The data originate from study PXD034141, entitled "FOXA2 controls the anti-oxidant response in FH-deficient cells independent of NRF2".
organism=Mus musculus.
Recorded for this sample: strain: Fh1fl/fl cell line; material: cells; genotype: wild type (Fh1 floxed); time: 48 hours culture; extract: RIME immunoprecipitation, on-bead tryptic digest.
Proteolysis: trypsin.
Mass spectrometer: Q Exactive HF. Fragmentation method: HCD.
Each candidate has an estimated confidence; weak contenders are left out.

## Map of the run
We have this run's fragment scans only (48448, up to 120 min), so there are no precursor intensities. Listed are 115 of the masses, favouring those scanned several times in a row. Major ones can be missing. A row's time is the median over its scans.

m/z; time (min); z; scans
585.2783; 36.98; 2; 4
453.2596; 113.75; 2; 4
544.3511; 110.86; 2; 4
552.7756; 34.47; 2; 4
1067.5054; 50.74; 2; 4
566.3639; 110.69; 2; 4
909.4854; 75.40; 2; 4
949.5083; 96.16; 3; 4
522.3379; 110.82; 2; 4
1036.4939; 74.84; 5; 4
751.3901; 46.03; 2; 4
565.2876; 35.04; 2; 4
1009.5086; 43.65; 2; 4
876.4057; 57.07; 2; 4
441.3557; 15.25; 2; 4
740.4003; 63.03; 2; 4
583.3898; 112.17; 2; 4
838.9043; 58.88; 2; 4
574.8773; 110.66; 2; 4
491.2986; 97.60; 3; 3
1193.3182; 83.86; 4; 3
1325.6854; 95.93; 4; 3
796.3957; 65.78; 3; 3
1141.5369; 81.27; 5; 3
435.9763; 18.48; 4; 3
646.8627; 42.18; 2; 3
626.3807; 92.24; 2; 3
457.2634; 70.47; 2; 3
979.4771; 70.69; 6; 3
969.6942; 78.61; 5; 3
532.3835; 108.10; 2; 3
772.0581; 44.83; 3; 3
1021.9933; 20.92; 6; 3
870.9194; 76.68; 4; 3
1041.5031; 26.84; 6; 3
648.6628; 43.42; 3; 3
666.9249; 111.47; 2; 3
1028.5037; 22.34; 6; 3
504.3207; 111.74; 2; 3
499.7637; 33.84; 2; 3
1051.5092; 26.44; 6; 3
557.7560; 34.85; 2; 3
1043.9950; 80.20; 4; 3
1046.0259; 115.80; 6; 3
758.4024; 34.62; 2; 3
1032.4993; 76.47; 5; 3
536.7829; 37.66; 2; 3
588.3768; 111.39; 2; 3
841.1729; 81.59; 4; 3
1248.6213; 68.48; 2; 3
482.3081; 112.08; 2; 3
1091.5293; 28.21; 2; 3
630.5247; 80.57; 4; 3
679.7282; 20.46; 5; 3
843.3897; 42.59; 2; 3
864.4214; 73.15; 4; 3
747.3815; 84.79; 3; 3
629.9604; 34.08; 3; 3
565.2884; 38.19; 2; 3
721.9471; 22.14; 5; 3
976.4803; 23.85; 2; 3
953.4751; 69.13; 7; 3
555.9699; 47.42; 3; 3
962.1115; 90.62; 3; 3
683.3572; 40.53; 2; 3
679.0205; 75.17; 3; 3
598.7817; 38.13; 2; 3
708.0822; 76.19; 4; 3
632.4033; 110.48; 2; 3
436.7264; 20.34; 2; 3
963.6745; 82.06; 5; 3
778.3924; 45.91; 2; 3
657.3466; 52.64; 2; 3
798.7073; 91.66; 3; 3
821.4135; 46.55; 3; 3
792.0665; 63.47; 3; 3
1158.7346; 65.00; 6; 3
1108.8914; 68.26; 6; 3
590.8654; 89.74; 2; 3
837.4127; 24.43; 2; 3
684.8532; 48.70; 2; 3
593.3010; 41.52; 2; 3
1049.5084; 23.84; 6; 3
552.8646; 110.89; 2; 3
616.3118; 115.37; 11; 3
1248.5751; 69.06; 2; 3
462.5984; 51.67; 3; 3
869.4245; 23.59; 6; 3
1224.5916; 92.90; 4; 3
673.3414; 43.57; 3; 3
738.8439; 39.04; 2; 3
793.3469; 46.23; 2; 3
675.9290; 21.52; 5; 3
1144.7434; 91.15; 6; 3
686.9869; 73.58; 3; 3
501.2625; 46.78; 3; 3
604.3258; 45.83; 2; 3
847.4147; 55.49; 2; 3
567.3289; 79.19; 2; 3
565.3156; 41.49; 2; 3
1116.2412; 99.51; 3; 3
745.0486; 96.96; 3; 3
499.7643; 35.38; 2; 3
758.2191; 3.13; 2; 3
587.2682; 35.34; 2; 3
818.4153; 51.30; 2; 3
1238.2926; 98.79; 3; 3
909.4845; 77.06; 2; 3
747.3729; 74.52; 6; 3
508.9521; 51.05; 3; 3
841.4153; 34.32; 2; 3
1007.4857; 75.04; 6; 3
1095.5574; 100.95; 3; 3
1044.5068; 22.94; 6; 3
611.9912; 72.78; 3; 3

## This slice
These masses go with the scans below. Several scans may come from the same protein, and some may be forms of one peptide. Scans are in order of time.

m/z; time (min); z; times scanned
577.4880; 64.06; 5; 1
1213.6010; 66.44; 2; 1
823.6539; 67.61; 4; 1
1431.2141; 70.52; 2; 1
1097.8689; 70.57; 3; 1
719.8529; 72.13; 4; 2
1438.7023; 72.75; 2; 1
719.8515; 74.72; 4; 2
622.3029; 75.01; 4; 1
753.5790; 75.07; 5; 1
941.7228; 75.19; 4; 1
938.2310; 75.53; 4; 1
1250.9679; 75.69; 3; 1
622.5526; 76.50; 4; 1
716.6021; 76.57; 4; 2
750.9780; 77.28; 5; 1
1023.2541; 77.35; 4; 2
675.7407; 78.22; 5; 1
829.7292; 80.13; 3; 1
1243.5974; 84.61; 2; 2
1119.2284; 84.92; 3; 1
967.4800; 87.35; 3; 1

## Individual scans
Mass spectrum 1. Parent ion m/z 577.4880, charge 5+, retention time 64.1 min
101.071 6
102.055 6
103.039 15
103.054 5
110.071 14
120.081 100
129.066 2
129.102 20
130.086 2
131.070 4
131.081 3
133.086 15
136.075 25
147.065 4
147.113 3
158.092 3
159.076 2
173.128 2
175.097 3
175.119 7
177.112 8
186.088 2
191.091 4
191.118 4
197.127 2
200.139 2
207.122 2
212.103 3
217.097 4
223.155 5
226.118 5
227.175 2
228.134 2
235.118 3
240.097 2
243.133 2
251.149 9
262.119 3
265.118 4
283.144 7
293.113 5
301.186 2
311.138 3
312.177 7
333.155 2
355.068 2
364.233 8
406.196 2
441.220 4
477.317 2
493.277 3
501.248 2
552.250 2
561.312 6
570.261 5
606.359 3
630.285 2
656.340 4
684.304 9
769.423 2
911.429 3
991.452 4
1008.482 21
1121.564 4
Fragment annotation:
175.119  y1 +R
684.304  y5
911.429  y7 +NL
1008.482  y8 +P
1121.564  y9 +L
262.119  b2 +FN
158.092  y1-17
991.452  y8-17
501.248  b4-18
630.285  b5-17
186.088  internal NA
200.139  internal NL-28
212.103  internal PN
227.175  internal IL
228.134  internal NL
293.113  internal YE
101.071  immonium Q
102.055  immonium E
110.071  immonium H
120.081  immonium F
136.075  immonium Y
Interpretation: FNKEQQNAFYEILHLPNLTEEQR with a sodium ion in place of a proton (+21.982 Da) (unlocalised) (40%); alternatively other (60%)

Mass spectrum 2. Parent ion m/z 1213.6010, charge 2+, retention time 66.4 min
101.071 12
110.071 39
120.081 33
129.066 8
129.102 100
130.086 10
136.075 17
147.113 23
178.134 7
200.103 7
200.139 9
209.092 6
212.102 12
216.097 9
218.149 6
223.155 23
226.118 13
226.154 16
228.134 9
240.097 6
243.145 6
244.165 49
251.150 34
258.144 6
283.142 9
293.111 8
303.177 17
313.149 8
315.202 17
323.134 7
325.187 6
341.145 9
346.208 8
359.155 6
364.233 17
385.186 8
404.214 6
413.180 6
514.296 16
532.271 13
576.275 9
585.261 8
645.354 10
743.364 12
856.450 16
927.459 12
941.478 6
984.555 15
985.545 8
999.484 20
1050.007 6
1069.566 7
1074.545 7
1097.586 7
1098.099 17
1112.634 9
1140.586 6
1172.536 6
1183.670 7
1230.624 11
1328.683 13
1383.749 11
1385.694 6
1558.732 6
Fragment annotation:
147.113  y1 +K
244.165  y2 +P
315.202  y3 +A
514.296  y5 +AQ
743.364  y7 +ND
856.450  y8 +L
984.555  y9 +K
1112.634  y10 +K
1183.670  y11 +A
1383.749  y13 +AE
1098.099  y21^2+
129.102  y1-18
130.086  y1-17
226.154  y2-18
313.149  internal PSQ
101.071  immonium Q
Interpretation: DDPSQSAN[+0.9840]LLAEAKKLNDAQAPK at M+1 (50%); alternatively DDPSQ[+0.9840]SANLLAEAKKLNDAQAPK at M+1 (20%); alternatively DDPSQ[+0.9840]SAN[+0.9840]LLAEAKKLNDAQAPK (15%); alternatively other (15%)

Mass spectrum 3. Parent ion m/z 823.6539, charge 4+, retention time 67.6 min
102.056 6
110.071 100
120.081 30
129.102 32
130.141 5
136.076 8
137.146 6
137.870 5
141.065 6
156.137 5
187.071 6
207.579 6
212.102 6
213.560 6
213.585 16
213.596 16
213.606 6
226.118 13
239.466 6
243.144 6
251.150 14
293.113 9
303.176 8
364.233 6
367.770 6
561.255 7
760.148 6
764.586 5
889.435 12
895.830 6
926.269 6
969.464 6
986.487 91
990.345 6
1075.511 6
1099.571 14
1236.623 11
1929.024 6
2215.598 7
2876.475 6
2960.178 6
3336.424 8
Fragment annotation:
303.176  y2 +QR
561.255  y4 +EE
889.435  y7 +NLT
986.487  y8 +P
1099.571  y9 +L
1236.623  y10 +H
187.071  b2 +AD
1075.511  b9
969.464  y8-17
212.102  internal PN
243.144  internal NK
251.150  internal LH
293.113  internal YE
364.233  internal ILH
102.056  immonium E
110.071  immonium H
120.081  immonium F
136.076  immonium Y
Interpretation: ADNKFNKEQQ[+0.9840]N[+0.9840]AFYEILHLPNLTEEQR (25%); alternatively ADN[+0.9840]KFNKEQQNAFYEILHLPNLTEEQR at M+1 (15%); alternatively ADNKFN[+0.9840]KEQQNAFYEILHLPNLTEEQR at M+1 (10%); alternatively ADN[+0.9840]KFNKEQQN[+0.9840]AFYEILHLPNLTEEQR (5%); alternatively other (45%)

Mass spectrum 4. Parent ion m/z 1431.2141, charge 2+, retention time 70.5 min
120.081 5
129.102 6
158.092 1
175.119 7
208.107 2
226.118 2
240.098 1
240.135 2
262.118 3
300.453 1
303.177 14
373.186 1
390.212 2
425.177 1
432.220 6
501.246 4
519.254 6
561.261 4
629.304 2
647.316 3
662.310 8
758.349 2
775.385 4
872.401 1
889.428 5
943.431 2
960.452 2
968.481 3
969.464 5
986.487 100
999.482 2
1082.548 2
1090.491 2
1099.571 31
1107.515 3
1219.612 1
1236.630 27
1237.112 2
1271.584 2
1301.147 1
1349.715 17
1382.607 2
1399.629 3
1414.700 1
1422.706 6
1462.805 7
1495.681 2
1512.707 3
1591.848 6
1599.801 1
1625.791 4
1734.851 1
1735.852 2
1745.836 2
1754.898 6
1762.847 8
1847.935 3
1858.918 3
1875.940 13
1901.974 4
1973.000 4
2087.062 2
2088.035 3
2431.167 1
Fragment annotation:
175.119  y1 +R
303.177  y2 +Q
432.220  y3 +E
561.261  y4 +E
662.310  y5 +T
986.487  y8 +PNL
1099.571  y9 +L
1236.630  y10 +H
1349.715  y11 +L
1462.805  y12 +I
1591.848  y13 +E
1754.898  y14 +Y
1901.974  y15 +F
262.118  b2 +FN
390.212  b3 +K
519.254  b4 +E
647.316  b5 +Q
960.452  b8 +QNA
1107.515  b9 +F
1399.629  b11 +YE
1512.707  b12 +I
1625.791  b13 +L
1762.847  b14 +H
1875.940  b15 +L
1973.000  b16 +P
158.092  y1-17
968.481  y8-18
969.464  y8-17
1082.548  y9-17
1219.612  y10-17
373.186  b3-17
501.246  b4-18
629.304  b5-18
758.349  b6-17
943.431  b8-17
1090.491  b9-17
1382.607  b11-17
1495.681  b12-17
1745.836  b14-17
1858.918  b15-17
1734.851  a14
1847.935  a15
1422.706  parent-17^2+
120.081  immonium F
1735.852  a14 M+1
Interpretation: FNKEQQNAFYEILHLPNLTEEQR (99%)

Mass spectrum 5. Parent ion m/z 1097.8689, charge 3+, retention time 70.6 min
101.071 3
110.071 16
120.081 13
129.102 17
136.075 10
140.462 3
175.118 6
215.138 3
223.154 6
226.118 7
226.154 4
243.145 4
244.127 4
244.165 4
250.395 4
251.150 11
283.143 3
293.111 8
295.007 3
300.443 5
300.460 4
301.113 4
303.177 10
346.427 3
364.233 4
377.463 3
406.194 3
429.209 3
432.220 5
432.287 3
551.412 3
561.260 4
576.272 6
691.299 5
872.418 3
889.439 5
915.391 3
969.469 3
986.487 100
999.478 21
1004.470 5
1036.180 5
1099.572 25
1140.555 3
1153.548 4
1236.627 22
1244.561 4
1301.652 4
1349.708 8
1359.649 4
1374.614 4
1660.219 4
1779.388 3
Fragment annotation:
175.118  y1 +R
303.177  y2 +Q
432.220  y3 +E
561.260  y4 +E
889.439  y7 +NLT
986.487  y8 +P
1099.572  y9 +L
1236.627  y10 +H
1349.708  y11 +L
301.113  b3 +ADN
429.209  b4 +K
576.272  b5 +F
691.299  b6 +N[+0.9840]
915.391  b15^2+
1153.548  b19^2+
872.418  y7-17
969.469  y8-17
215.138  internal LT
223.154  internal LH-28
243.145  internal NK
244.127  internal N[+0.9840]K
251.150  internal LH
293.111  internal YE
364.233  internal ILH
406.194  internal YEI
101.071  immonium Q
110.071  immonium H
120.081  immonium F
136.075  immonium Y
Interpretation: ADNKFN[+0.9840]KEQQN[+0.9840]AFYEILHLPNLTEEQR (45%); alternatively ADNKFN[+0.9840]KEQQ[+0.9840]NAFYEILHLPNLTEEQR (20%); alternatively ADNKFN[+0.9840]KEQ[+0.9840]QNAFYEILHLPNLTEEQR (20%); alternatively ADNKFNKEQQ[+0.9840]N[+0.9840]AFYEILHLPNLTEEQR (5%)

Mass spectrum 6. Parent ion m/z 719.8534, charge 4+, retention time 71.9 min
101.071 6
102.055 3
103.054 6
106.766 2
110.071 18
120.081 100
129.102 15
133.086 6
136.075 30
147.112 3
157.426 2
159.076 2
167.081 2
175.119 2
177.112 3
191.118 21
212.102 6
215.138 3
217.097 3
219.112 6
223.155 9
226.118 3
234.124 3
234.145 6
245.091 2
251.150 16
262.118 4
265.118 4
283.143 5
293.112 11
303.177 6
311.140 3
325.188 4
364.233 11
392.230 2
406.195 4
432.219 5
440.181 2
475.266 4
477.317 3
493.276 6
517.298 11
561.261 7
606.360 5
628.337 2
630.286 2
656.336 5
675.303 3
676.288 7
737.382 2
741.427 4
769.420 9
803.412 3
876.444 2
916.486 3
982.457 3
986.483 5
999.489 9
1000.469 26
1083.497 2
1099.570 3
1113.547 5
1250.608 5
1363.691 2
Fragment annotation:
175.119  y1 +R
303.177  y2 +Q
432.219  y3 +E
561.261  y4 +E
676.288  y5 +N[+0.9840]
1000.469  y8 +PNL
1113.547  y9 +L
1250.608  y10 +H
1363.691  y11 +L
803.412  y13^2+ +EI
262.118  b2 +FN
982.457  y8-18
245.091  b2-17
630.286  b5-17
234.124  a2
191.118  internal AF-28
212.102  internal PN
219.112  internal AF
223.155  internal LH-28
251.150  internal LH
265.118  internal YE-28
283.143  internal FY-28
293.112  internal YE
311.140  internal FY
325.188  internal LPN
364.233  internal ILH
406.195  internal YEI
440.181  internal FYE
477.317  internal ILHL
493.276  internal EILH
101.071  immonium Q
102.055  immonium E
110.071  immonium H
120.081  immonium F
136.075  immonium Y
Interpretation: FNKEQQNAFYEILHLPNLN[+0.9840]EEQR at M+1 (50%); alternatively FNKEQQN[+0.9840]AFYEILHLPNLN[+0.9840]EEQR (15%); alternatively FNKEQ[+0.9840]QNAFYEILHLPNLN[+0.9840]EEQR (5%); alternatively FNKEQQN[+0.9840]AFYEILHLPN[+0.9840]LNEEQR (5%); alternatively other (25%)

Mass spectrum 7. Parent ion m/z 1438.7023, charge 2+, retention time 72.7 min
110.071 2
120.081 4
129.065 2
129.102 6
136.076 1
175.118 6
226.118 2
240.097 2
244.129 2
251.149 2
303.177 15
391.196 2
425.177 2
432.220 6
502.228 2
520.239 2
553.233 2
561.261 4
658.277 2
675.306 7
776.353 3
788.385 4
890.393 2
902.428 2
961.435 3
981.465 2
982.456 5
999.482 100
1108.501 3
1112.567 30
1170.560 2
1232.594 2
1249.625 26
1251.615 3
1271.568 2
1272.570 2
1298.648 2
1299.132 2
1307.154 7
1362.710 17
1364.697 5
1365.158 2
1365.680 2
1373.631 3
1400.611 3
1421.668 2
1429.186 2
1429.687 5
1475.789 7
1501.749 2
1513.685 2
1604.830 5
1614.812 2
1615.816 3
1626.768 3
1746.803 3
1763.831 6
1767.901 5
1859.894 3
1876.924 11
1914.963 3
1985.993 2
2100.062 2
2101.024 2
Fragment annotation:
175.118  y1 +R
303.177  y2 +Q
432.220  y3 +E
561.261  y4 +E
675.306  y5 +N
788.385  y6 +L
902.428  y7 +N
999.482  y8 +P
1112.567  y9 +L
1249.625  y10 +H
1362.710  y11 +L
1475.789  y12 +I
1604.830  y13 +E
1767.901  y14 +Y
1914.963  y15 +F
1985.993  y16 +A
2100.062  y17 +N
1307.154  y21^2+
391.196  b3 +FN[+0.9840]K
520.239  b4 +E
776.353  b6 +QQ
890.393  b7 +N
961.435  b8 +A
1108.501  b9 +F
1271.568  b10 +Y
1400.611  b11 +E
1513.685  b12 +I
1626.768  b13 +L
1763.831  b14 +H
1876.924  b15 +L
658.277  y5-17
981.465  y8-18
982.456  y8-17
1232.594  y10-17
1298.648  y21-17^2+
502.228  b4-18
1746.803  b14-17
1859.894  b15-17
1429.186  parent-18^2+
1429.687  parent-17^2+
244.129  internal N[+0.9840]K
251.149  internal LH
110.071  immonium H
120.081  immonium F
136.076  immonium Y
1272.570  b10 M+1
Interpretation: FN[+0.9840]KEQQNAFYEILHLPNLNEEQR at M+1 (90%)

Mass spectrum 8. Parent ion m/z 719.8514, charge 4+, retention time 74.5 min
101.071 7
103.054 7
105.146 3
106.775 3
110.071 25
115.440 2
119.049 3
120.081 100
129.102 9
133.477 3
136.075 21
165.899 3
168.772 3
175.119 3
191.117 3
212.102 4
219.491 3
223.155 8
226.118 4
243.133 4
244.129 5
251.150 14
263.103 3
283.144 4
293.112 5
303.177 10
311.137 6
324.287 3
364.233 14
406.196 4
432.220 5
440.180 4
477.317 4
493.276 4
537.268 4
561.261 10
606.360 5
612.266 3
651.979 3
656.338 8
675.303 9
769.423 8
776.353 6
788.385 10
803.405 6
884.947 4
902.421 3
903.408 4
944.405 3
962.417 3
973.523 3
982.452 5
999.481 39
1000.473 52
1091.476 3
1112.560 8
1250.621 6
Fragment annotation:
175.119  y1 +R
303.177  y2 +Q
432.220  y3 +E
561.261  y4 +E
675.303  y5 +N
788.385  y6 +L
902.421  y7 +N
999.481  y8 +P
1112.560  y9 +L
263.103  b2 +FN[+0.9840]
776.353  b6
962.417  b8 +N[+0.9840]A
982.452  y8-17
944.405  b8-18
1091.476  b9-18
212.102  internal PN
223.155  internal LH-28
243.133  internal EI
244.129  internal N[+0.9840]K
251.150  internal LH
283.144  internal FY-28
293.112  internal YE
311.137  internal FY
364.233  internal ILH
406.196  internal YEI
440.180  internal FYE
477.317  internal ILHL
493.276  internal EILH
101.071  immonium Q
110.071  immonium H
120.081  immonium F
136.075  immonium Y
Interpretation: FN[+0.9840]KEQQN[+0.9840]AFYEILHLPNLNEEQR (55%); alternatively FN[+0.9840]KEQQNAFYEILHLPN[+0.9840]LNEEQR (30%); alternatively other (15%)

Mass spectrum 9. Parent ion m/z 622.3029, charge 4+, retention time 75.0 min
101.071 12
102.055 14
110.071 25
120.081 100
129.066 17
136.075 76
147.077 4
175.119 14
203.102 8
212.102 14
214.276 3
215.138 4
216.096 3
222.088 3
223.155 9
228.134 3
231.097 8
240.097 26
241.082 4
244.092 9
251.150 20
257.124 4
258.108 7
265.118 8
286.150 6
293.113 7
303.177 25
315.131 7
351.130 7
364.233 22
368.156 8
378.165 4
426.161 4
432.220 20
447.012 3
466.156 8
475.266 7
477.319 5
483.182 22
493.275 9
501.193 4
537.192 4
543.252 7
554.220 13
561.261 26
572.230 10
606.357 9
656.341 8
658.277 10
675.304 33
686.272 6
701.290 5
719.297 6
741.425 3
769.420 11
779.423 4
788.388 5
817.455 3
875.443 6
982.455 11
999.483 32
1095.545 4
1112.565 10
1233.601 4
Fragment annotation:
175.119  y1 +R
303.177  y2 +Q
432.220  y3 +E
561.261  y4 +E
675.304  y5 +N
788.388  y6 +L
999.483  y8 +PN
1112.565  y9 +L
258.108  b2 +EQ
501.193  b4 +QN[+0.9840]
572.230  b5 +A
719.297  b6 +F
286.150  y2-17
543.252  y4-18
658.277  y5-17
982.455  y8-17
1095.545  y9-17
875.443  y14-18^2+
240.097  b2-18
241.082  b2-17
368.156  b3-18
483.182  b4-18
554.220  b5-18
701.290  b6-18
102.055  a1
212.102  internal PN
216.096  internal QN[+0.9840]-28
223.155  internal LH-28
228.134  internal NL
244.092  internal QN[+0.9840]
251.150  internal LH
257.124  internal QQ
265.118  internal YE-28
293.113  internal YE
315.131  internal QN[+0.9840]A
364.233  internal ILH
477.319  internal ILHL
493.275  internal EILH
101.071  immonium Q
110.071  immonium H
120.081  immonium F
136.075  immonium Y
Interpretation: EQQN[+0.9840]AFYEILHLPNLNEEQR (95%)

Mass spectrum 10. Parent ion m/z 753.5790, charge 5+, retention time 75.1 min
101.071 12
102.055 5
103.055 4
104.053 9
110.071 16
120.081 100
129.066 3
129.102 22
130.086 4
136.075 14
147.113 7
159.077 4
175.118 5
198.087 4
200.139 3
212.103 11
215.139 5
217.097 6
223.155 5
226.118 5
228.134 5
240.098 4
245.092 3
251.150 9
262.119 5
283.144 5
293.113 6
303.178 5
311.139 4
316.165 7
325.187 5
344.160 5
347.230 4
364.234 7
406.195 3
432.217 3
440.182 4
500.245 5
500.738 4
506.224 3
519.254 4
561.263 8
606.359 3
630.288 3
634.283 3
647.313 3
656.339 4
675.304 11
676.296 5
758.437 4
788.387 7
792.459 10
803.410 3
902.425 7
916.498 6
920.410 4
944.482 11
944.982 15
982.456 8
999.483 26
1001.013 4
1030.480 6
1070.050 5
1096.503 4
Fragment annotation:
147.113  y1 +K
347.230  y3 +SL
792.459  y7
944.982  y16^2+
1070.050  y18^2+ +HL
262.119  b2 +FN
519.254  b4 +KE
647.313  b5 +Q
129.102  y1-18
130.086  y1-17
245.092  b2-17
630.288  b5-17
325.187  internal LPN
364.234  internal ILH
406.195  internal YEI
440.182  internal FYE
500.245  internal NKEQ
101.071  immonium Q
102.055  immonium E
110.071  immonium H
120.081  immonium F
136.075  immonium Y
Interpretation: FNKEQQNAFYEILHLPNLN[+0.9840]EEQRN[+0.9840]GFIQSLK (15%); alternatively FNKEQQNAFYEILHLPN[+0.9840]LNEEQRN[+0.9840]GFIQSLK (15%); alternatively FNKEQQN[+0.9840]AFYEILHLPNLNEEQRN[+0.9840]GFIQSLK (15%); alternatively FNKEQQNAFYEILHLPNLNEEQRN[+0.9840]GFIQSLK at M+1 (10%); alternatively other (45%)

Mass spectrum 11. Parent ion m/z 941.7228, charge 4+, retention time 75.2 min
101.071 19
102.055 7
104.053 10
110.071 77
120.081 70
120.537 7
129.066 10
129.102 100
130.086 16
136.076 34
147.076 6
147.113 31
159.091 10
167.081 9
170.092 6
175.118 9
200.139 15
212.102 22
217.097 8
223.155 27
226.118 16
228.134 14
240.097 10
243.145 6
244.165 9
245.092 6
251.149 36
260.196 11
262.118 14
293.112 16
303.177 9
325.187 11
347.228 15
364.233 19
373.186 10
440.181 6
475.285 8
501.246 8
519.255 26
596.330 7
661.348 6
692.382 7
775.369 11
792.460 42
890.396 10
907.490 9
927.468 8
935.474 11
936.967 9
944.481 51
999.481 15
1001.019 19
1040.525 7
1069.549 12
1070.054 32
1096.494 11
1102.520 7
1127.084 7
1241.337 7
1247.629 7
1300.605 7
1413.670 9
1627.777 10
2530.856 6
Fragment annotation:
147.113  y1 +K
260.196  y2 +L
347.228  y3 +S
475.285  y4 +Q
792.460  y7 +GFI
907.490  y8 +N[+0.9840]
596.330  y10^2+ +QR
944.481  y16^2+
1001.019  y17^2+ +L
1069.549  y18^2+ +H
262.118  b2 +FN
519.255  b4 +KE
775.369  b6 +QQ
890.396  b7 +N[+0.9840]
129.102  y1-18
130.086  y1-17
935.474  y16-18^2+
245.092  b2-17
373.186  b3-17
501.246  b4-18
200.139  internal NL-28
212.102  internal PN
223.155  internal LH-28
228.134  internal NL
243.145  internal NK
251.149  internal LH
293.112  internal YE
325.187  internal LPN
364.233  internal ILH
440.181  internal FYE
101.071  immonium Q
102.055  immonium E
110.071  immonium H
120.081  immonium F
136.076  immonium Y
Interpretation: FNKEQQN[+0.9840]AFYEILHLPNLNEEQRN[+0.9840]GFIQSLK (80%); alternatively other (20%)

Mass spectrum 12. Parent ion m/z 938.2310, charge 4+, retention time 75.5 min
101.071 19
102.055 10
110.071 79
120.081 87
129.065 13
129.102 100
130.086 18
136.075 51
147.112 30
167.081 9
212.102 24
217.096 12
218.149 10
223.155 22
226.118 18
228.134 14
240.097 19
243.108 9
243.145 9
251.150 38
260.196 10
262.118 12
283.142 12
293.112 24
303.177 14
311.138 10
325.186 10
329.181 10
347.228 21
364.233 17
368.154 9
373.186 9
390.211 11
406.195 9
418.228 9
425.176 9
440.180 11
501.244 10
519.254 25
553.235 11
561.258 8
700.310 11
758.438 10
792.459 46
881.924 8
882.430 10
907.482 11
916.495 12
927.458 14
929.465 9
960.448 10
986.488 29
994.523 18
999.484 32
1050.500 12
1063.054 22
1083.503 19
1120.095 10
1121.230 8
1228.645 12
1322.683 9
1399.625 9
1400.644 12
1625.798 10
Compared with scan 4, the neutral mass is about 888.48 Da heavier. Recurring here: that scan's b2, b3, b4, b8, b11 and b13.
Fragment annotation:
147.112  y1 +K
260.196  y2 +L
347.228  y3 +S
792.459  y7
907.482  y8 +N[+0.9840]
994.523  y17^2+
1063.054  y18^2+ +H
262.118  b2 +FN
390.211  b3 +K
519.254  b4 +E
960.448  b8
1399.625  b11 +FYE
700.310  b11^2+
1625.798  b13 +IL
881.924  b14^2+ +H
129.102  y1-18
130.086  y1-17
373.186  b3-17
501.244  b4-18
929.465  b15-18^2+
212.102  internal PN
223.155  internal LH-28
228.134  internal NL
243.108  internal QN
243.145  internal NK
251.150  internal LH
283.142  internal FY-28
293.112  internal YE
311.138  internal FY
325.186  internal LPN
329.181  internal NLT
364.233  internal ILH
406.195  internal YEI
440.180  internal FYE
101.071  immonium Q
102.055  immonium E
110.071  immonium H
120.081  immonium F
136.075  immonium Y
882.430  b14^2+ M+1
Interpretation: FNKEQQNAFYEILHLPNLTEEQRN[+0.9840]GFIQSLK (85%); alternatively other (15%)

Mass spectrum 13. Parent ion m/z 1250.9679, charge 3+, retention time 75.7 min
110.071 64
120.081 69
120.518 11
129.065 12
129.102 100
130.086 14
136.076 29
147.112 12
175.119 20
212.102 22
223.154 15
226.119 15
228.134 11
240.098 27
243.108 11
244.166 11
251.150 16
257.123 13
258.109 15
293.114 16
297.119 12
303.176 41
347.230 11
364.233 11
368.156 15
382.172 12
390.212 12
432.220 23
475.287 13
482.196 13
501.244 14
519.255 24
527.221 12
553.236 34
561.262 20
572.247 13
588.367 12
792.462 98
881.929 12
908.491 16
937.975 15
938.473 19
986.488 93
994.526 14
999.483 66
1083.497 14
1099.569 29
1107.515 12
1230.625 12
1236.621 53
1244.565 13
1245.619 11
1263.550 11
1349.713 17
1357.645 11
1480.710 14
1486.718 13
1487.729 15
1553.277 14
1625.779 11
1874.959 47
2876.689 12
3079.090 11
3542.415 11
Fragment annotation:
147.112  y1 +K
347.230  y3 +SL
475.287  y4 +Q
588.367  y5 +I
792.462  y7 +GF
1874.959  y16
937.975  y16^2+
994.526  y17^2+ +L
390.212  b3 +FNK
519.255  b4 +E
1107.515  b9
1625.779  b13
881.929  b14^2+ +H
938.473  b15^2+ +L
129.102  y1-18
130.086  y1-17
501.244  b4-18
364.233  internal ILH
110.071  immonium H
120.081  immonium F
136.076  immonium Y
Interpretation: FNKEQQNAFYEILHLPN[+0.9840]LTEEQRNGFIQSLK at M+1 (70%); alternatively FNKEQQNAFYEILHLPNLTEEQ[+0.9840]RNGFIQSLK at M+1 (20%)

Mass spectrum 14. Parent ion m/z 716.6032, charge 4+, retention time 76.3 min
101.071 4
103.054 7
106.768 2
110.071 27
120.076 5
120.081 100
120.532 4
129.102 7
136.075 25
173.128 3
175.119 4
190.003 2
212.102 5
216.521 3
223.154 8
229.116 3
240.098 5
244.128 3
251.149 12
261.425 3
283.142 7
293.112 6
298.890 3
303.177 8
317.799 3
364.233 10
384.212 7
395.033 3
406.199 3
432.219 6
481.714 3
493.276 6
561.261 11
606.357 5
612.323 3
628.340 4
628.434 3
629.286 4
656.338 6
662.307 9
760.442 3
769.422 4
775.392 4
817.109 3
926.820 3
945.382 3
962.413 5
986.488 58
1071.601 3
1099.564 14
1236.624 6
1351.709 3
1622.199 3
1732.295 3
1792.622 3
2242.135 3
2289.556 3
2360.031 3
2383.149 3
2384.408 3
Fragment annotation:
175.119  y1 +R
303.177  y2 +Q
432.219  y3 +E
561.261  y4 +E
662.307  y5 +T
775.392  y6 +L
986.488  y8 +PN
1099.564  y9 +L
1236.624  y10 +H
962.413  b8
481.714  b8^2+
945.382  b8-17
212.102  internal PN
223.154  internal LH-28
244.128  internal N[+0.9840]K
251.149  internal LH
293.112  internal YE
364.233  internal ILH
406.199  internal YEI
493.276  internal EILH
101.071  immonium Q
110.071  immonium H
120.081  immonium F
136.075  immonium Y
Interpretation: FN[+0.9840]KEQQN[+0.9840]AFYEILHLPNLTEEQR (25%); alternatively FN[+0.9840]KEQQ[+0.9840]NAFYEILHLPNLTEEQR (20%); alternatively FN[+0.9840]KEQ[+0.9840]QNAFYEILHLPNLTEEQR (20%); alternatively FNKEQQ[+0.9840]N[+0.9840]AFYEILHLPNLTEEQR (10%); alternatively other (25%)

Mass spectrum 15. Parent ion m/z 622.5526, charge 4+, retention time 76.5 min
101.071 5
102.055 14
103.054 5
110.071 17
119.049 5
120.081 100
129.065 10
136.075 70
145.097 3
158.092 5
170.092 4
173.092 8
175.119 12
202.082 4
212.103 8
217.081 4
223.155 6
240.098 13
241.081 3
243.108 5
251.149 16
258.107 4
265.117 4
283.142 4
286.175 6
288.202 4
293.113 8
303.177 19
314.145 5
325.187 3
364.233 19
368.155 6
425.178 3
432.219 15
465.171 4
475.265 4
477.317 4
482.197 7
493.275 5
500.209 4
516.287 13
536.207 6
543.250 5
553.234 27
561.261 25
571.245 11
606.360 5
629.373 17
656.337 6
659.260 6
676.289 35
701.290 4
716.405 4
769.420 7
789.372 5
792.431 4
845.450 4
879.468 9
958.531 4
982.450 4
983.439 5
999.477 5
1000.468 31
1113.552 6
Fragment annotation:
175.119  y1 +R
303.177  y2 +Q
432.219  y3 +E
561.261  y4 +E
676.289  y5 +N[+0.9840]
789.372  y6 +L
1000.468  y8 +PN
1113.552  y9 +L
258.107  b2 +EQ
500.209  b4 +QN
571.245  b5 +A
158.092  y1-17
543.250  y4-18
659.260  y5-17
982.450  y8-18
983.439  y8-17
240.098  b2-18
241.081  b2-17
368.155  b3-18
482.197  b4-18
553.234  b5-18
701.290  b6-17
102.055  a1
212.103  internal PN
223.155  internal LH-28
243.108  internal QN
251.149  internal LH
265.117  internal YE-28
293.113  internal YE
314.145  internal QNA
325.187  internal LPN
364.233  internal ILH
477.317  internal ILHL
493.275  internal EILH
101.071  immonium Q
110.071  immonium H
120.081  immonium F
136.075  immonium Y
Interpretation: EQQNAFYEILHLPNLN[+0.9840]EEQR at M+1 (90%)

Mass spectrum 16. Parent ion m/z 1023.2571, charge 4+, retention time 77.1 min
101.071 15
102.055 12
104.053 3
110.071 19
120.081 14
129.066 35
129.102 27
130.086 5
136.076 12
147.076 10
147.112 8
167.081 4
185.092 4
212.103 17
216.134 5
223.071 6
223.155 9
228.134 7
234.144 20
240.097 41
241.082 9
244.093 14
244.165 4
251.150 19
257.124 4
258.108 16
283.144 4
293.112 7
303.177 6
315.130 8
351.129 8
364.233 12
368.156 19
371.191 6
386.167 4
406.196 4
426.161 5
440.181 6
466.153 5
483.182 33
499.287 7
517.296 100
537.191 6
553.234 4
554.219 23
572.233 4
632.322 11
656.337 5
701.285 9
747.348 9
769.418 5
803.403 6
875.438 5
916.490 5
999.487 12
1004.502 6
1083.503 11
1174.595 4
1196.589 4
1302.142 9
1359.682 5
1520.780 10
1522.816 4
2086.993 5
Fragment annotation:
147.112  y1 +K
234.144  y2 +S
517.296  y5 +PSV
632.322  y6 +D
747.348  y7 +D
875.438  y8 +K
1520.780  y14
1196.589  y21^2+
1302.142  y23^2+ +PN
258.108  b2 +EQ
386.167  b3 +Q
572.233  b5 +N[+0.9840]A
129.102  y1-18
130.086  y1-17
216.134  y2-18
499.287  y5-18
240.097  b2-18
241.082  b2-17
368.156  b3-18
483.182  b4-18
554.219  b5-18
701.285  b6-18
102.055  a1
167.081  internal PS-18
185.092  internal PS
212.103  internal PN
223.155  internal LH-28
228.134  internal NL
244.093  internal QN[+0.9840]
251.150  internal LH
257.124  internal QQ
293.112  internal YE
315.130  internal QN[+0.9840]A
364.233  internal ILH
371.191  internal PSVS
406.196  internal YEI
440.181  internal FYE
101.071  immonium Q
110.071  immonium H
120.081  immonium F
136.076  immonium Y
Interpretation: EQQN[+0.9840]AFYEILHLPNLTEEQRN[+0.9840]GFIQSLKDDPSVSK (75%); alternatively other (25%)

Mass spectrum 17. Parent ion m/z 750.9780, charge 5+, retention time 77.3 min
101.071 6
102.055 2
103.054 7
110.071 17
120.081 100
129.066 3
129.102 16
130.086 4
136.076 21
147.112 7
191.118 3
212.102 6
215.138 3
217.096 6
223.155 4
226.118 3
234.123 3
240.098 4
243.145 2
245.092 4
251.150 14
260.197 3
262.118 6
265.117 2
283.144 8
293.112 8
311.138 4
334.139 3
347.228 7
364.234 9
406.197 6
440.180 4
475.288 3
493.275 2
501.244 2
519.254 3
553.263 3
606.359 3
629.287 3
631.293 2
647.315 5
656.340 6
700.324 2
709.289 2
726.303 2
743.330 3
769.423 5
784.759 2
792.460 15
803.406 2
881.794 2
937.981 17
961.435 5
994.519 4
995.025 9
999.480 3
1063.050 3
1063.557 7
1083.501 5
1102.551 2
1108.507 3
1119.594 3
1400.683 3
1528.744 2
Compared with scan 12, this peptide measures about 0.96 Da heavier. Recurring here: scan 12's b2, b4, y1, y2, y3, y7, y17^2+ and y18^2+.
Fragment annotation:
147.112  y1 +K
260.197  y2 +L
347.228  y3 +S
475.288  y4 +Q
792.460  y7 +GFI
937.981  y16^2+
994.519  y17^2+ +L
1063.050  y18^2+ +H
1119.594  y19^2+ +L
881.794  y22^3+ +YEI
262.118  b2 +FN
519.254  b4 +KE
647.315  b5 +Q
961.435  b8 +QN[+0.9840]A
1108.507  b9 +F
129.102  y1-18
130.086  y1-17
245.092  b2-17
501.244  b4-18
234.123  a2
212.102  internal PN
215.138  internal LT
223.155  internal LH-28
243.145  internal NK
251.150  internal LH
265.117  internal YE-28
283.144  internal FY-28
293.112  internal YE
311.138  internal FY
334.139  internal N[+0.9840]AF
364.234  internal ILH
406.197  internal YEI
440.180  internal FYE
493.275  internal EILH
553.263  internal FYEI
101.071  immonium Q
102.055  immonium E
110.071  immonium H
120.081  immonium F
136.076  immonium Y
995.025  y17^2+ M+1
1063.557  y18^2+ M+1
Interpretation: FNKEQQN[+0.9840]AFYEILHLPNLTEEQRN[+0.9840]GFIQSLK (60%); alternatively FNKEQQ[+0.9840]NAFYEILHLPNLTEEQRN[+0.9840]GFIQSLK (20%); alternatively other (20%)

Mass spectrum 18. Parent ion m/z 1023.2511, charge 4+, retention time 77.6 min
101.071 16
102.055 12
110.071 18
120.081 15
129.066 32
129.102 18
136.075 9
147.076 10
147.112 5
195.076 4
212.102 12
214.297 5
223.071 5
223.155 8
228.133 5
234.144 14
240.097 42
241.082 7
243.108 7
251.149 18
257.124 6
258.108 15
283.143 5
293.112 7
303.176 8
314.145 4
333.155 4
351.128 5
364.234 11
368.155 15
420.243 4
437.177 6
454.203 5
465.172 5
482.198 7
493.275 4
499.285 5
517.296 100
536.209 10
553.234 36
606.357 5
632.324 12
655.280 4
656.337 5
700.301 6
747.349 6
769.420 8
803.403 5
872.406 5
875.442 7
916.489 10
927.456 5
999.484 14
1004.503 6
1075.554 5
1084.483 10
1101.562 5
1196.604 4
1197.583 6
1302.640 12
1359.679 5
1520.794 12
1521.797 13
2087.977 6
Fragment annotation:
147.112  y1 +K
234.144  y2 +S
420.243  y4 +SV
517.296  y5 +P
632.324  y6 +D
747.349  y7 +D
875.442  y8 +K
1075.554  y10 +SL
1520.794  y14
1196.604  y21^2+
1302.640  y23^2+ +PN[+0.9840]
258.108  b2 +EQ
129.102  y1-18
499.285  y5-18
240.097  b2-18
241.082  b2-17
368.155  b3-18
482.198  b4-18
553.234  b5-18
700.301  b6-18
102.055  a1
223.155  internal LH-28
243.108  internal QN
251.149  internal LH
257.124  internal QQ
293.112  internal YE
314.145  internal QNA
333.155  internal NAF
364.234  internal ILH
493.275  internal EILH
101.071  immonium Q
110.071  immonium H
120.081  immonium F
136.075  immonium Y
1521.797  y14 M+1
Interpretation: EQQNAFYEILHLPN[+0.9840]LTEEQRN[+0.9840]GFIQSLKDDPSVSK (75%); alternatively other (25%)

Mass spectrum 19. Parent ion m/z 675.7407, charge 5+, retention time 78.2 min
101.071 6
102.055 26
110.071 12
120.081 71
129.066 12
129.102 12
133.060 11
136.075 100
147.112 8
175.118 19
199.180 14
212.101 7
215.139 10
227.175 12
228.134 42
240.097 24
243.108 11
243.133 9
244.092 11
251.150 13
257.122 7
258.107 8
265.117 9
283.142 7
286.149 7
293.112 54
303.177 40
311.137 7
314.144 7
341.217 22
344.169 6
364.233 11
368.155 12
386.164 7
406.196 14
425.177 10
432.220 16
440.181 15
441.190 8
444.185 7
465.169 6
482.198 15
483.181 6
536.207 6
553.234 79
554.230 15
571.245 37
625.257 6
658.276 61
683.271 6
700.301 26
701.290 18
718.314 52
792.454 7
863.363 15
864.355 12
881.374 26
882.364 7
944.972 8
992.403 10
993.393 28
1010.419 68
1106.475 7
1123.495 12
Fragment annotation:
147.112  y1 +K
792.454  y7
944.972  y16^2+
258.107  b2 +EQ
386.164  b3 +Q
571.245  b5 +NA
718.314  b6 +F
881.374  b7 +Y
1010.419  b8 +E
1123.495  b9 +I
129.102  y1-18
240.097  b2-18
368.155  b3-18
482.198  b4-18
483.181  b4-17
553.234  b5-18
700.301  b6-18
701.290  b6-17
863.363  b7-18
864.355  b7-17
992.403  b8-18
993.393  b8-17
1106.475  b9-17
102.055  a1
199.180  internal IL-28
212.101  internal PN
215.139  internal EI-28
227.175  internal IL
228.134  internal NL
243.108  internal QN
243.133  internal EI
251.150  internal LH
257.122  internal QQ
265.117  internal YE-28
283.142  internal FY-28
293.112  internal YE
311.137  internal FY
314.144  internal QNA
364.233  internal ILH
406.196  internal YEI
440.181  internal FYE
101.071  immonium Q
110.071  immonium H
120.081  immonium F
136.075  immonium Y
Interpretation: EQQNAFYEILHLPNLN[+0.9840]EEQRN[+0.9840]GFIQSLK (30%); alternatively EQQNAFYEILHLPN[+0.9840]LNEEQRN[+0.9840]GFIQSLK (30%); alternatively EQQNAFYEILHLPNLNEEQ[+0.9840]RN[+0.9840]GFIQSLK (10%); alternatively other (30%)

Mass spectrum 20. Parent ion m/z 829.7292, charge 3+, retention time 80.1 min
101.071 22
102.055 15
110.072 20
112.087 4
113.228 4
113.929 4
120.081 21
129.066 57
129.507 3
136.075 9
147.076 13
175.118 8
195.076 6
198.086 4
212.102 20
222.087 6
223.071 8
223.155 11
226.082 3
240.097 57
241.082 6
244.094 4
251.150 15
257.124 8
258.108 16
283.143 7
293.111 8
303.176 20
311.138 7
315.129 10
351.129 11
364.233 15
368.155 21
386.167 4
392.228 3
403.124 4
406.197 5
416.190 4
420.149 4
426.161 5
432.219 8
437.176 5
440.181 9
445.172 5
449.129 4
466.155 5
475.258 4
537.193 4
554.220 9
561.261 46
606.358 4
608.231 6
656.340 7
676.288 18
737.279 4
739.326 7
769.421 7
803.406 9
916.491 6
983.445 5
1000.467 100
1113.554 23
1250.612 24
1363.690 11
Compared with scan 9, this peptide measures about 0.98 Da heavier. Shared peaks include that scan's b2, y1, y2, y3 and y4. Shifted by that mass: scan 9's y5 to 676.288, y8 to 1000.467, y9 to 1113.554.
Fragment annotation:
175.118  y1 +R
303.176  y2 +Q
432.219  y3 +E
561.261  y4 +E
676.288  y5 +N[+0.9840]
1000.467  y8 +PNL
1113.554  y9 +L
1250.612  y10 +H
1363.690  y11 +L
803.406  y13^2+ +EI
258.108  b2 +EQ
386.167  b3 +Q
983.445  y8-17
240.097  b2-18
241.082  b2-17
368.155  b3-18
554.220  b5-18
102.055  a1
212.102  internal PN
223.155  internal LH-28
244.094  internal QN[+0.9840]
251.150  internal LH
257.124  internal QQ
283.143  internal FY-28
293.111  internal YE
311.138  internal FY
315.129  internal QN[+0.9840]A
364.233  internal ILH
406.197  internal YEI
440.181  internal FYE
101.071  immonium Q
110.072  immonium H
112.087  immonium R-17
120.081  immonium F
136.075  immonium Y
Interpretation: EQQN[+0.9840]AFYEILHLPNLN[+0.9840]EEQR (90%)

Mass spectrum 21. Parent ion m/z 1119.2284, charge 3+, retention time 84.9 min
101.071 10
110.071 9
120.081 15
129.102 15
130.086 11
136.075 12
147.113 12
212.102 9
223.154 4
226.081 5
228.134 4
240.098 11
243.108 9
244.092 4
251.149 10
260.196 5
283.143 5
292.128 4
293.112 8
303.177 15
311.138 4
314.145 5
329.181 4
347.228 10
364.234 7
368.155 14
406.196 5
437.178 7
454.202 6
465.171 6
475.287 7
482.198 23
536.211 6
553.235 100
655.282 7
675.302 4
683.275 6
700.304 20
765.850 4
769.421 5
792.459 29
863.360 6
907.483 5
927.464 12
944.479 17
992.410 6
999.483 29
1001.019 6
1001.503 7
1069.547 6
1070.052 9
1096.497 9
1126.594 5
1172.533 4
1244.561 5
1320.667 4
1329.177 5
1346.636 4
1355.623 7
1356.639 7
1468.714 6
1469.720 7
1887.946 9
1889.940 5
Fragment annotation:
147.113  y1 +K
260.196  y2 +L
347.228  y3 +S
475.287  y4 +Q
792.459  y7 +GFI
129.102  y1-18
130.086  y1-17
240.098  b2-18
368.155  b3-18
482.198  b4-18
553.235  b5-18
700.304  b6-18
863.360  b7-18
992.410  b8-18
1355.623  b11-18
1468.714  b12-18
223.154  internal LH-28
226.081  internal NE-18
228.134  internal LN
243.108  internal QN
244.092  internal NE
251.149  internal LH
283.143  internal FY-28
293.112  internal YE
311.138  internal FY
314.145  internal QNA
329.181  internal IQS
364.234  internal ILH
406.196  internal YEI
101.071  immonium Q
110.071  immonium H
120.081  immonium F
136.075  immonium Y
1469.720  b12-18 M+1
Interpretation: EQQNAFYEILHLPN[-17.0265]LNEEQRNGFIQSLK (10%); alternatively EQQNAFYEILHLPNLN[-17.0265]EEQRNGFIQSLK (10%); alternatively EQQNAFYEILHLPNLNEEQRN[-17.0265]GFIQSLK (10%); alternatively other (70%)

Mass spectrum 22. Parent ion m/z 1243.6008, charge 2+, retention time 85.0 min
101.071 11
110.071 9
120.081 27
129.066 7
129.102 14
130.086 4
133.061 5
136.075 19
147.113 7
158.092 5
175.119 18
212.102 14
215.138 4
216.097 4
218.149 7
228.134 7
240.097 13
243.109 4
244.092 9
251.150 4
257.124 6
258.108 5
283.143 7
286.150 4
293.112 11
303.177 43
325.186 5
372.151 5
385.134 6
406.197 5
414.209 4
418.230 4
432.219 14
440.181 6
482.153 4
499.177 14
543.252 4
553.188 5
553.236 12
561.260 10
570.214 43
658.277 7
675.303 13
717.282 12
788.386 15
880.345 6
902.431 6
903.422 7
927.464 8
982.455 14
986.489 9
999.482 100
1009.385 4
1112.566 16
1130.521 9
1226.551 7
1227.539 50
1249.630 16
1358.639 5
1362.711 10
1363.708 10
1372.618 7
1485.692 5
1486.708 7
Fragment annotation:
175.119  y1 +R
303.177  y2 +Q
432.219  y3 +E
561.260  y4 +E
675.303  y5 +N
788.386  y6 +L
902.431  y7 +N
999.482  y8 +P
1112.566  y9 +L
1249.630  y10 +H
1362.711  y11 +L
258.108  b2 +EQ
158.092  y1-17
286.150  y2-17
414.209  y3-18
543.252  y4-18
658.277  y5-17
982.455  y8-17
240.097  b2-18
553.236  b5-18
212.102  internal PN
216.097  internal NE-28
228.134  internal NL
243.109  internal QN
244.092  internal NE
251.150  internal LH
257.124  internal QQ
293.112  internal YE
325.186  internal LPN
406.197  internal YEI
440.181  internal FYE
101.071  immonium Q
110.071  immonium H
120.081  immonium F
136.075  immonium Y
1363.708  y11 M+1
Interpretation: EQQNAFYEILHLPNLNEEQR at M+1 (85%); alternatively other (15%)

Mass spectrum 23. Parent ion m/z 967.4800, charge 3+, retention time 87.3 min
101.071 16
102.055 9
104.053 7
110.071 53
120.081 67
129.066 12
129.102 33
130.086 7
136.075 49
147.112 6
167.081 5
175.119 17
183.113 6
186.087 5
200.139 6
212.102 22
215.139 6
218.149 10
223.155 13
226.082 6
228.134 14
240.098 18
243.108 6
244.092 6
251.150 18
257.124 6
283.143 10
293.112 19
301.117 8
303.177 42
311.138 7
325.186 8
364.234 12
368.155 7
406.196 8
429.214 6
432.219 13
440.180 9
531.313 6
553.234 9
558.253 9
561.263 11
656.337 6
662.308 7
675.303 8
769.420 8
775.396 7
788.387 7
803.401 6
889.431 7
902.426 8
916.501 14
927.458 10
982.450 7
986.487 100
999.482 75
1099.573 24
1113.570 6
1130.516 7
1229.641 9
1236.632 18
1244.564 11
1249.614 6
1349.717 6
Fragment annotation:
175.119  y1 +R
303.177  y2 +Q
432.219  y3 +E
561.263  y4 +E
675.303  y5 +N
788.387  y6 +L
902.426  y7 +N
999.482  y8 +P
1249.614  y10 +HL
1113.570  b18^2+
982.450  y8-17
186.087  internal NA
200.139  internal NL-28
212.102  internal PN
223.155  internal LH-28
226.082  internal NE-18
228.134  internal NL
243.108  internal QN
244.092  internal NE
251.150  internal LH
257.124  internal QQ
283.143  internal FY-28
293.112  internal YE
311.138  internal FY
325.186  internal LPN
364.234  internal ILH
406.196  internal YEI
440.180  internal FYE
101.071  immonium Q
102.055  immonium E
110.071  immonium H
120.081  immonium F
136.075  immonium Y
Interpretation: [+26.0157]-FNKEQQNAFYEILHLPNLNEEQR (35%); alternatively other (65%)

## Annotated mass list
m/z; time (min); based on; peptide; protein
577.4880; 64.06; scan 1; FNKEQQNAFYEILHLPNLTEEQR with a sodium ion in place of a proton (+21.982 Da) (unlocalised) (only a guess); spa of Staphylococcus aureus, a contaminant, if the peptide is right
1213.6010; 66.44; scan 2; DDPSQSAN[+0.9840]LLAEAKKLNDAQAPK at M+1 (uncertain); spa of Staphylococcus aureus, a contaminant
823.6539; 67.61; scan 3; ADNKFNKEQQ[+0.9840]N[+0.9840]AFYEILHLPNLTEEQR (only a guess); spa of Staphylococcus aureus, a contaminant, if the peptide is right
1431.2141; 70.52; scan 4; FNKEQQNAFYEILHLPNLTEEQR; spa of Staphylococcus aureus, a contaminant
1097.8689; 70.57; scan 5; ADNKFN[+0.9840]KEQQN[+0.9840]AFYEILHLPNLTEEQR (site uncertain); spa of Staphylococcus aureus, a contaminant
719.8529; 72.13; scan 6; FNKEQQNAFYEILHLPNLN[+0.9840]EEQR at M+1 (uncertain); spa of Staphylococcus aureus, a contaminant, if the peptide is right
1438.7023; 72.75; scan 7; FN[+0.9840]KEQQNAFYEILHLPNLNEEQR at M+1; spa of Staphylococcus aureus, a contaminant
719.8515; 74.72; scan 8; FN[+0.9840]KEQQN[+0.9840]AFYEILHLPNLNEEQR (site uncertain); spa of Staphylococcus aureus, a contaminant
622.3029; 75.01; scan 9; EQQN[+0.9840]AFYEILHLPNLNEEQR; spa of Staphylococcus aureus, a contaminant
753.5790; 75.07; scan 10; FNKEQQNAFYEILHLPNLN[+0.9840]EEQRN[+0.9840]GFIQSLK (only a guess); spa of Staphylococcus aureus, a contaminant, if the peptide is right
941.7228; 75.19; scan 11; FNKEQQN[+0.9840]AFYEILHLPNLNEEQRN[+0.9840]GFIQSLK (uncertain); spa of Staphylococcus aureus, a contaminant, if the peptide is right
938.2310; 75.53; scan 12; FNKEQQNAFYEILHLPNLTEEQRN[+0.9840]GFIQSLK; spa of Staphylococcus aureus, a contaminant
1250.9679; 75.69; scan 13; FNKEQQNAFYEILHLPN[+0.9840]LTEEQRNGFIQSLK at M+1 (uncertain); spa of Staphylococcus aureus, a contaminant
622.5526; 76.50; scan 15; EQQNAFYEILHLPNLN[+0.9840]EEQR at M+1; spa of Staphylococcus aureus, a contaminant
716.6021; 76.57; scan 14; FN[+0.9840]KEQQN[+0.9840]AFYEILHLPNLTEEQR (only a guess); spa of Staphylococcus aureus, a contaminant, if the peptide is right
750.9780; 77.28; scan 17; FNKEQQN[+0.9840]AFYEILHLPNLTEEQRN[+0.9840]GFIQSLK (uncertain); spa of Staphylococcus aureus, a contaminant, if the peptide is right
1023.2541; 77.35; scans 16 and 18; EQQN[+0.9840]AFYEILHLPNLTEEQRN[+0.9840]GFIQSLKDDPSVSK (uncertain); spa of Staphylococcus aureus, a contaminant, if the peptide is right
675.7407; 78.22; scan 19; EQQNAFYEILHLPNLN[+0.9840]EEQRN[+0.9840]GFIQSLK (only a guess); spa of Staphylococcus aureus, a contaminant, if the peptide is right
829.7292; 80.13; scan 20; EQQN[+0.9840]AFYEILHLPNLN[+0.9840]EEQR; spa of Staphylococcus aureus, a contaminant
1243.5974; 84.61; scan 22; EQQNAFYEILHLPNLNEEQR at M+1; spa of Staphylococcus aureus, a contaminant
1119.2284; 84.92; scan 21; EQQNAFYEILHLPN[-17.0265]LNEEQRNGFIQSLK (only a guess); spa of Staphylococcus aureus, a contaminant, if the peptide is right
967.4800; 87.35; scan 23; [+26.0157]-FNKEQQNAFYEILHLPNLNEEQR (only a guess); spa of Staphylococcus aureus, a contaminant, if the peptide is right

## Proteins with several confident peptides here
- Scans 2, 4, 5, 7, 8, 9, 12, 13, 15, 20 and 22: 6 peptides of Immunoglobulin G-binding protein A (spa, P38507, Staphylococcus aureus), a common contaminant. These scans cover residues 216-238 and 247-304 of its 508 residues. Scans 1, 3, 6, 10, 11, 14, 16, 17, 18, 19, 21 and 23 may belong here too.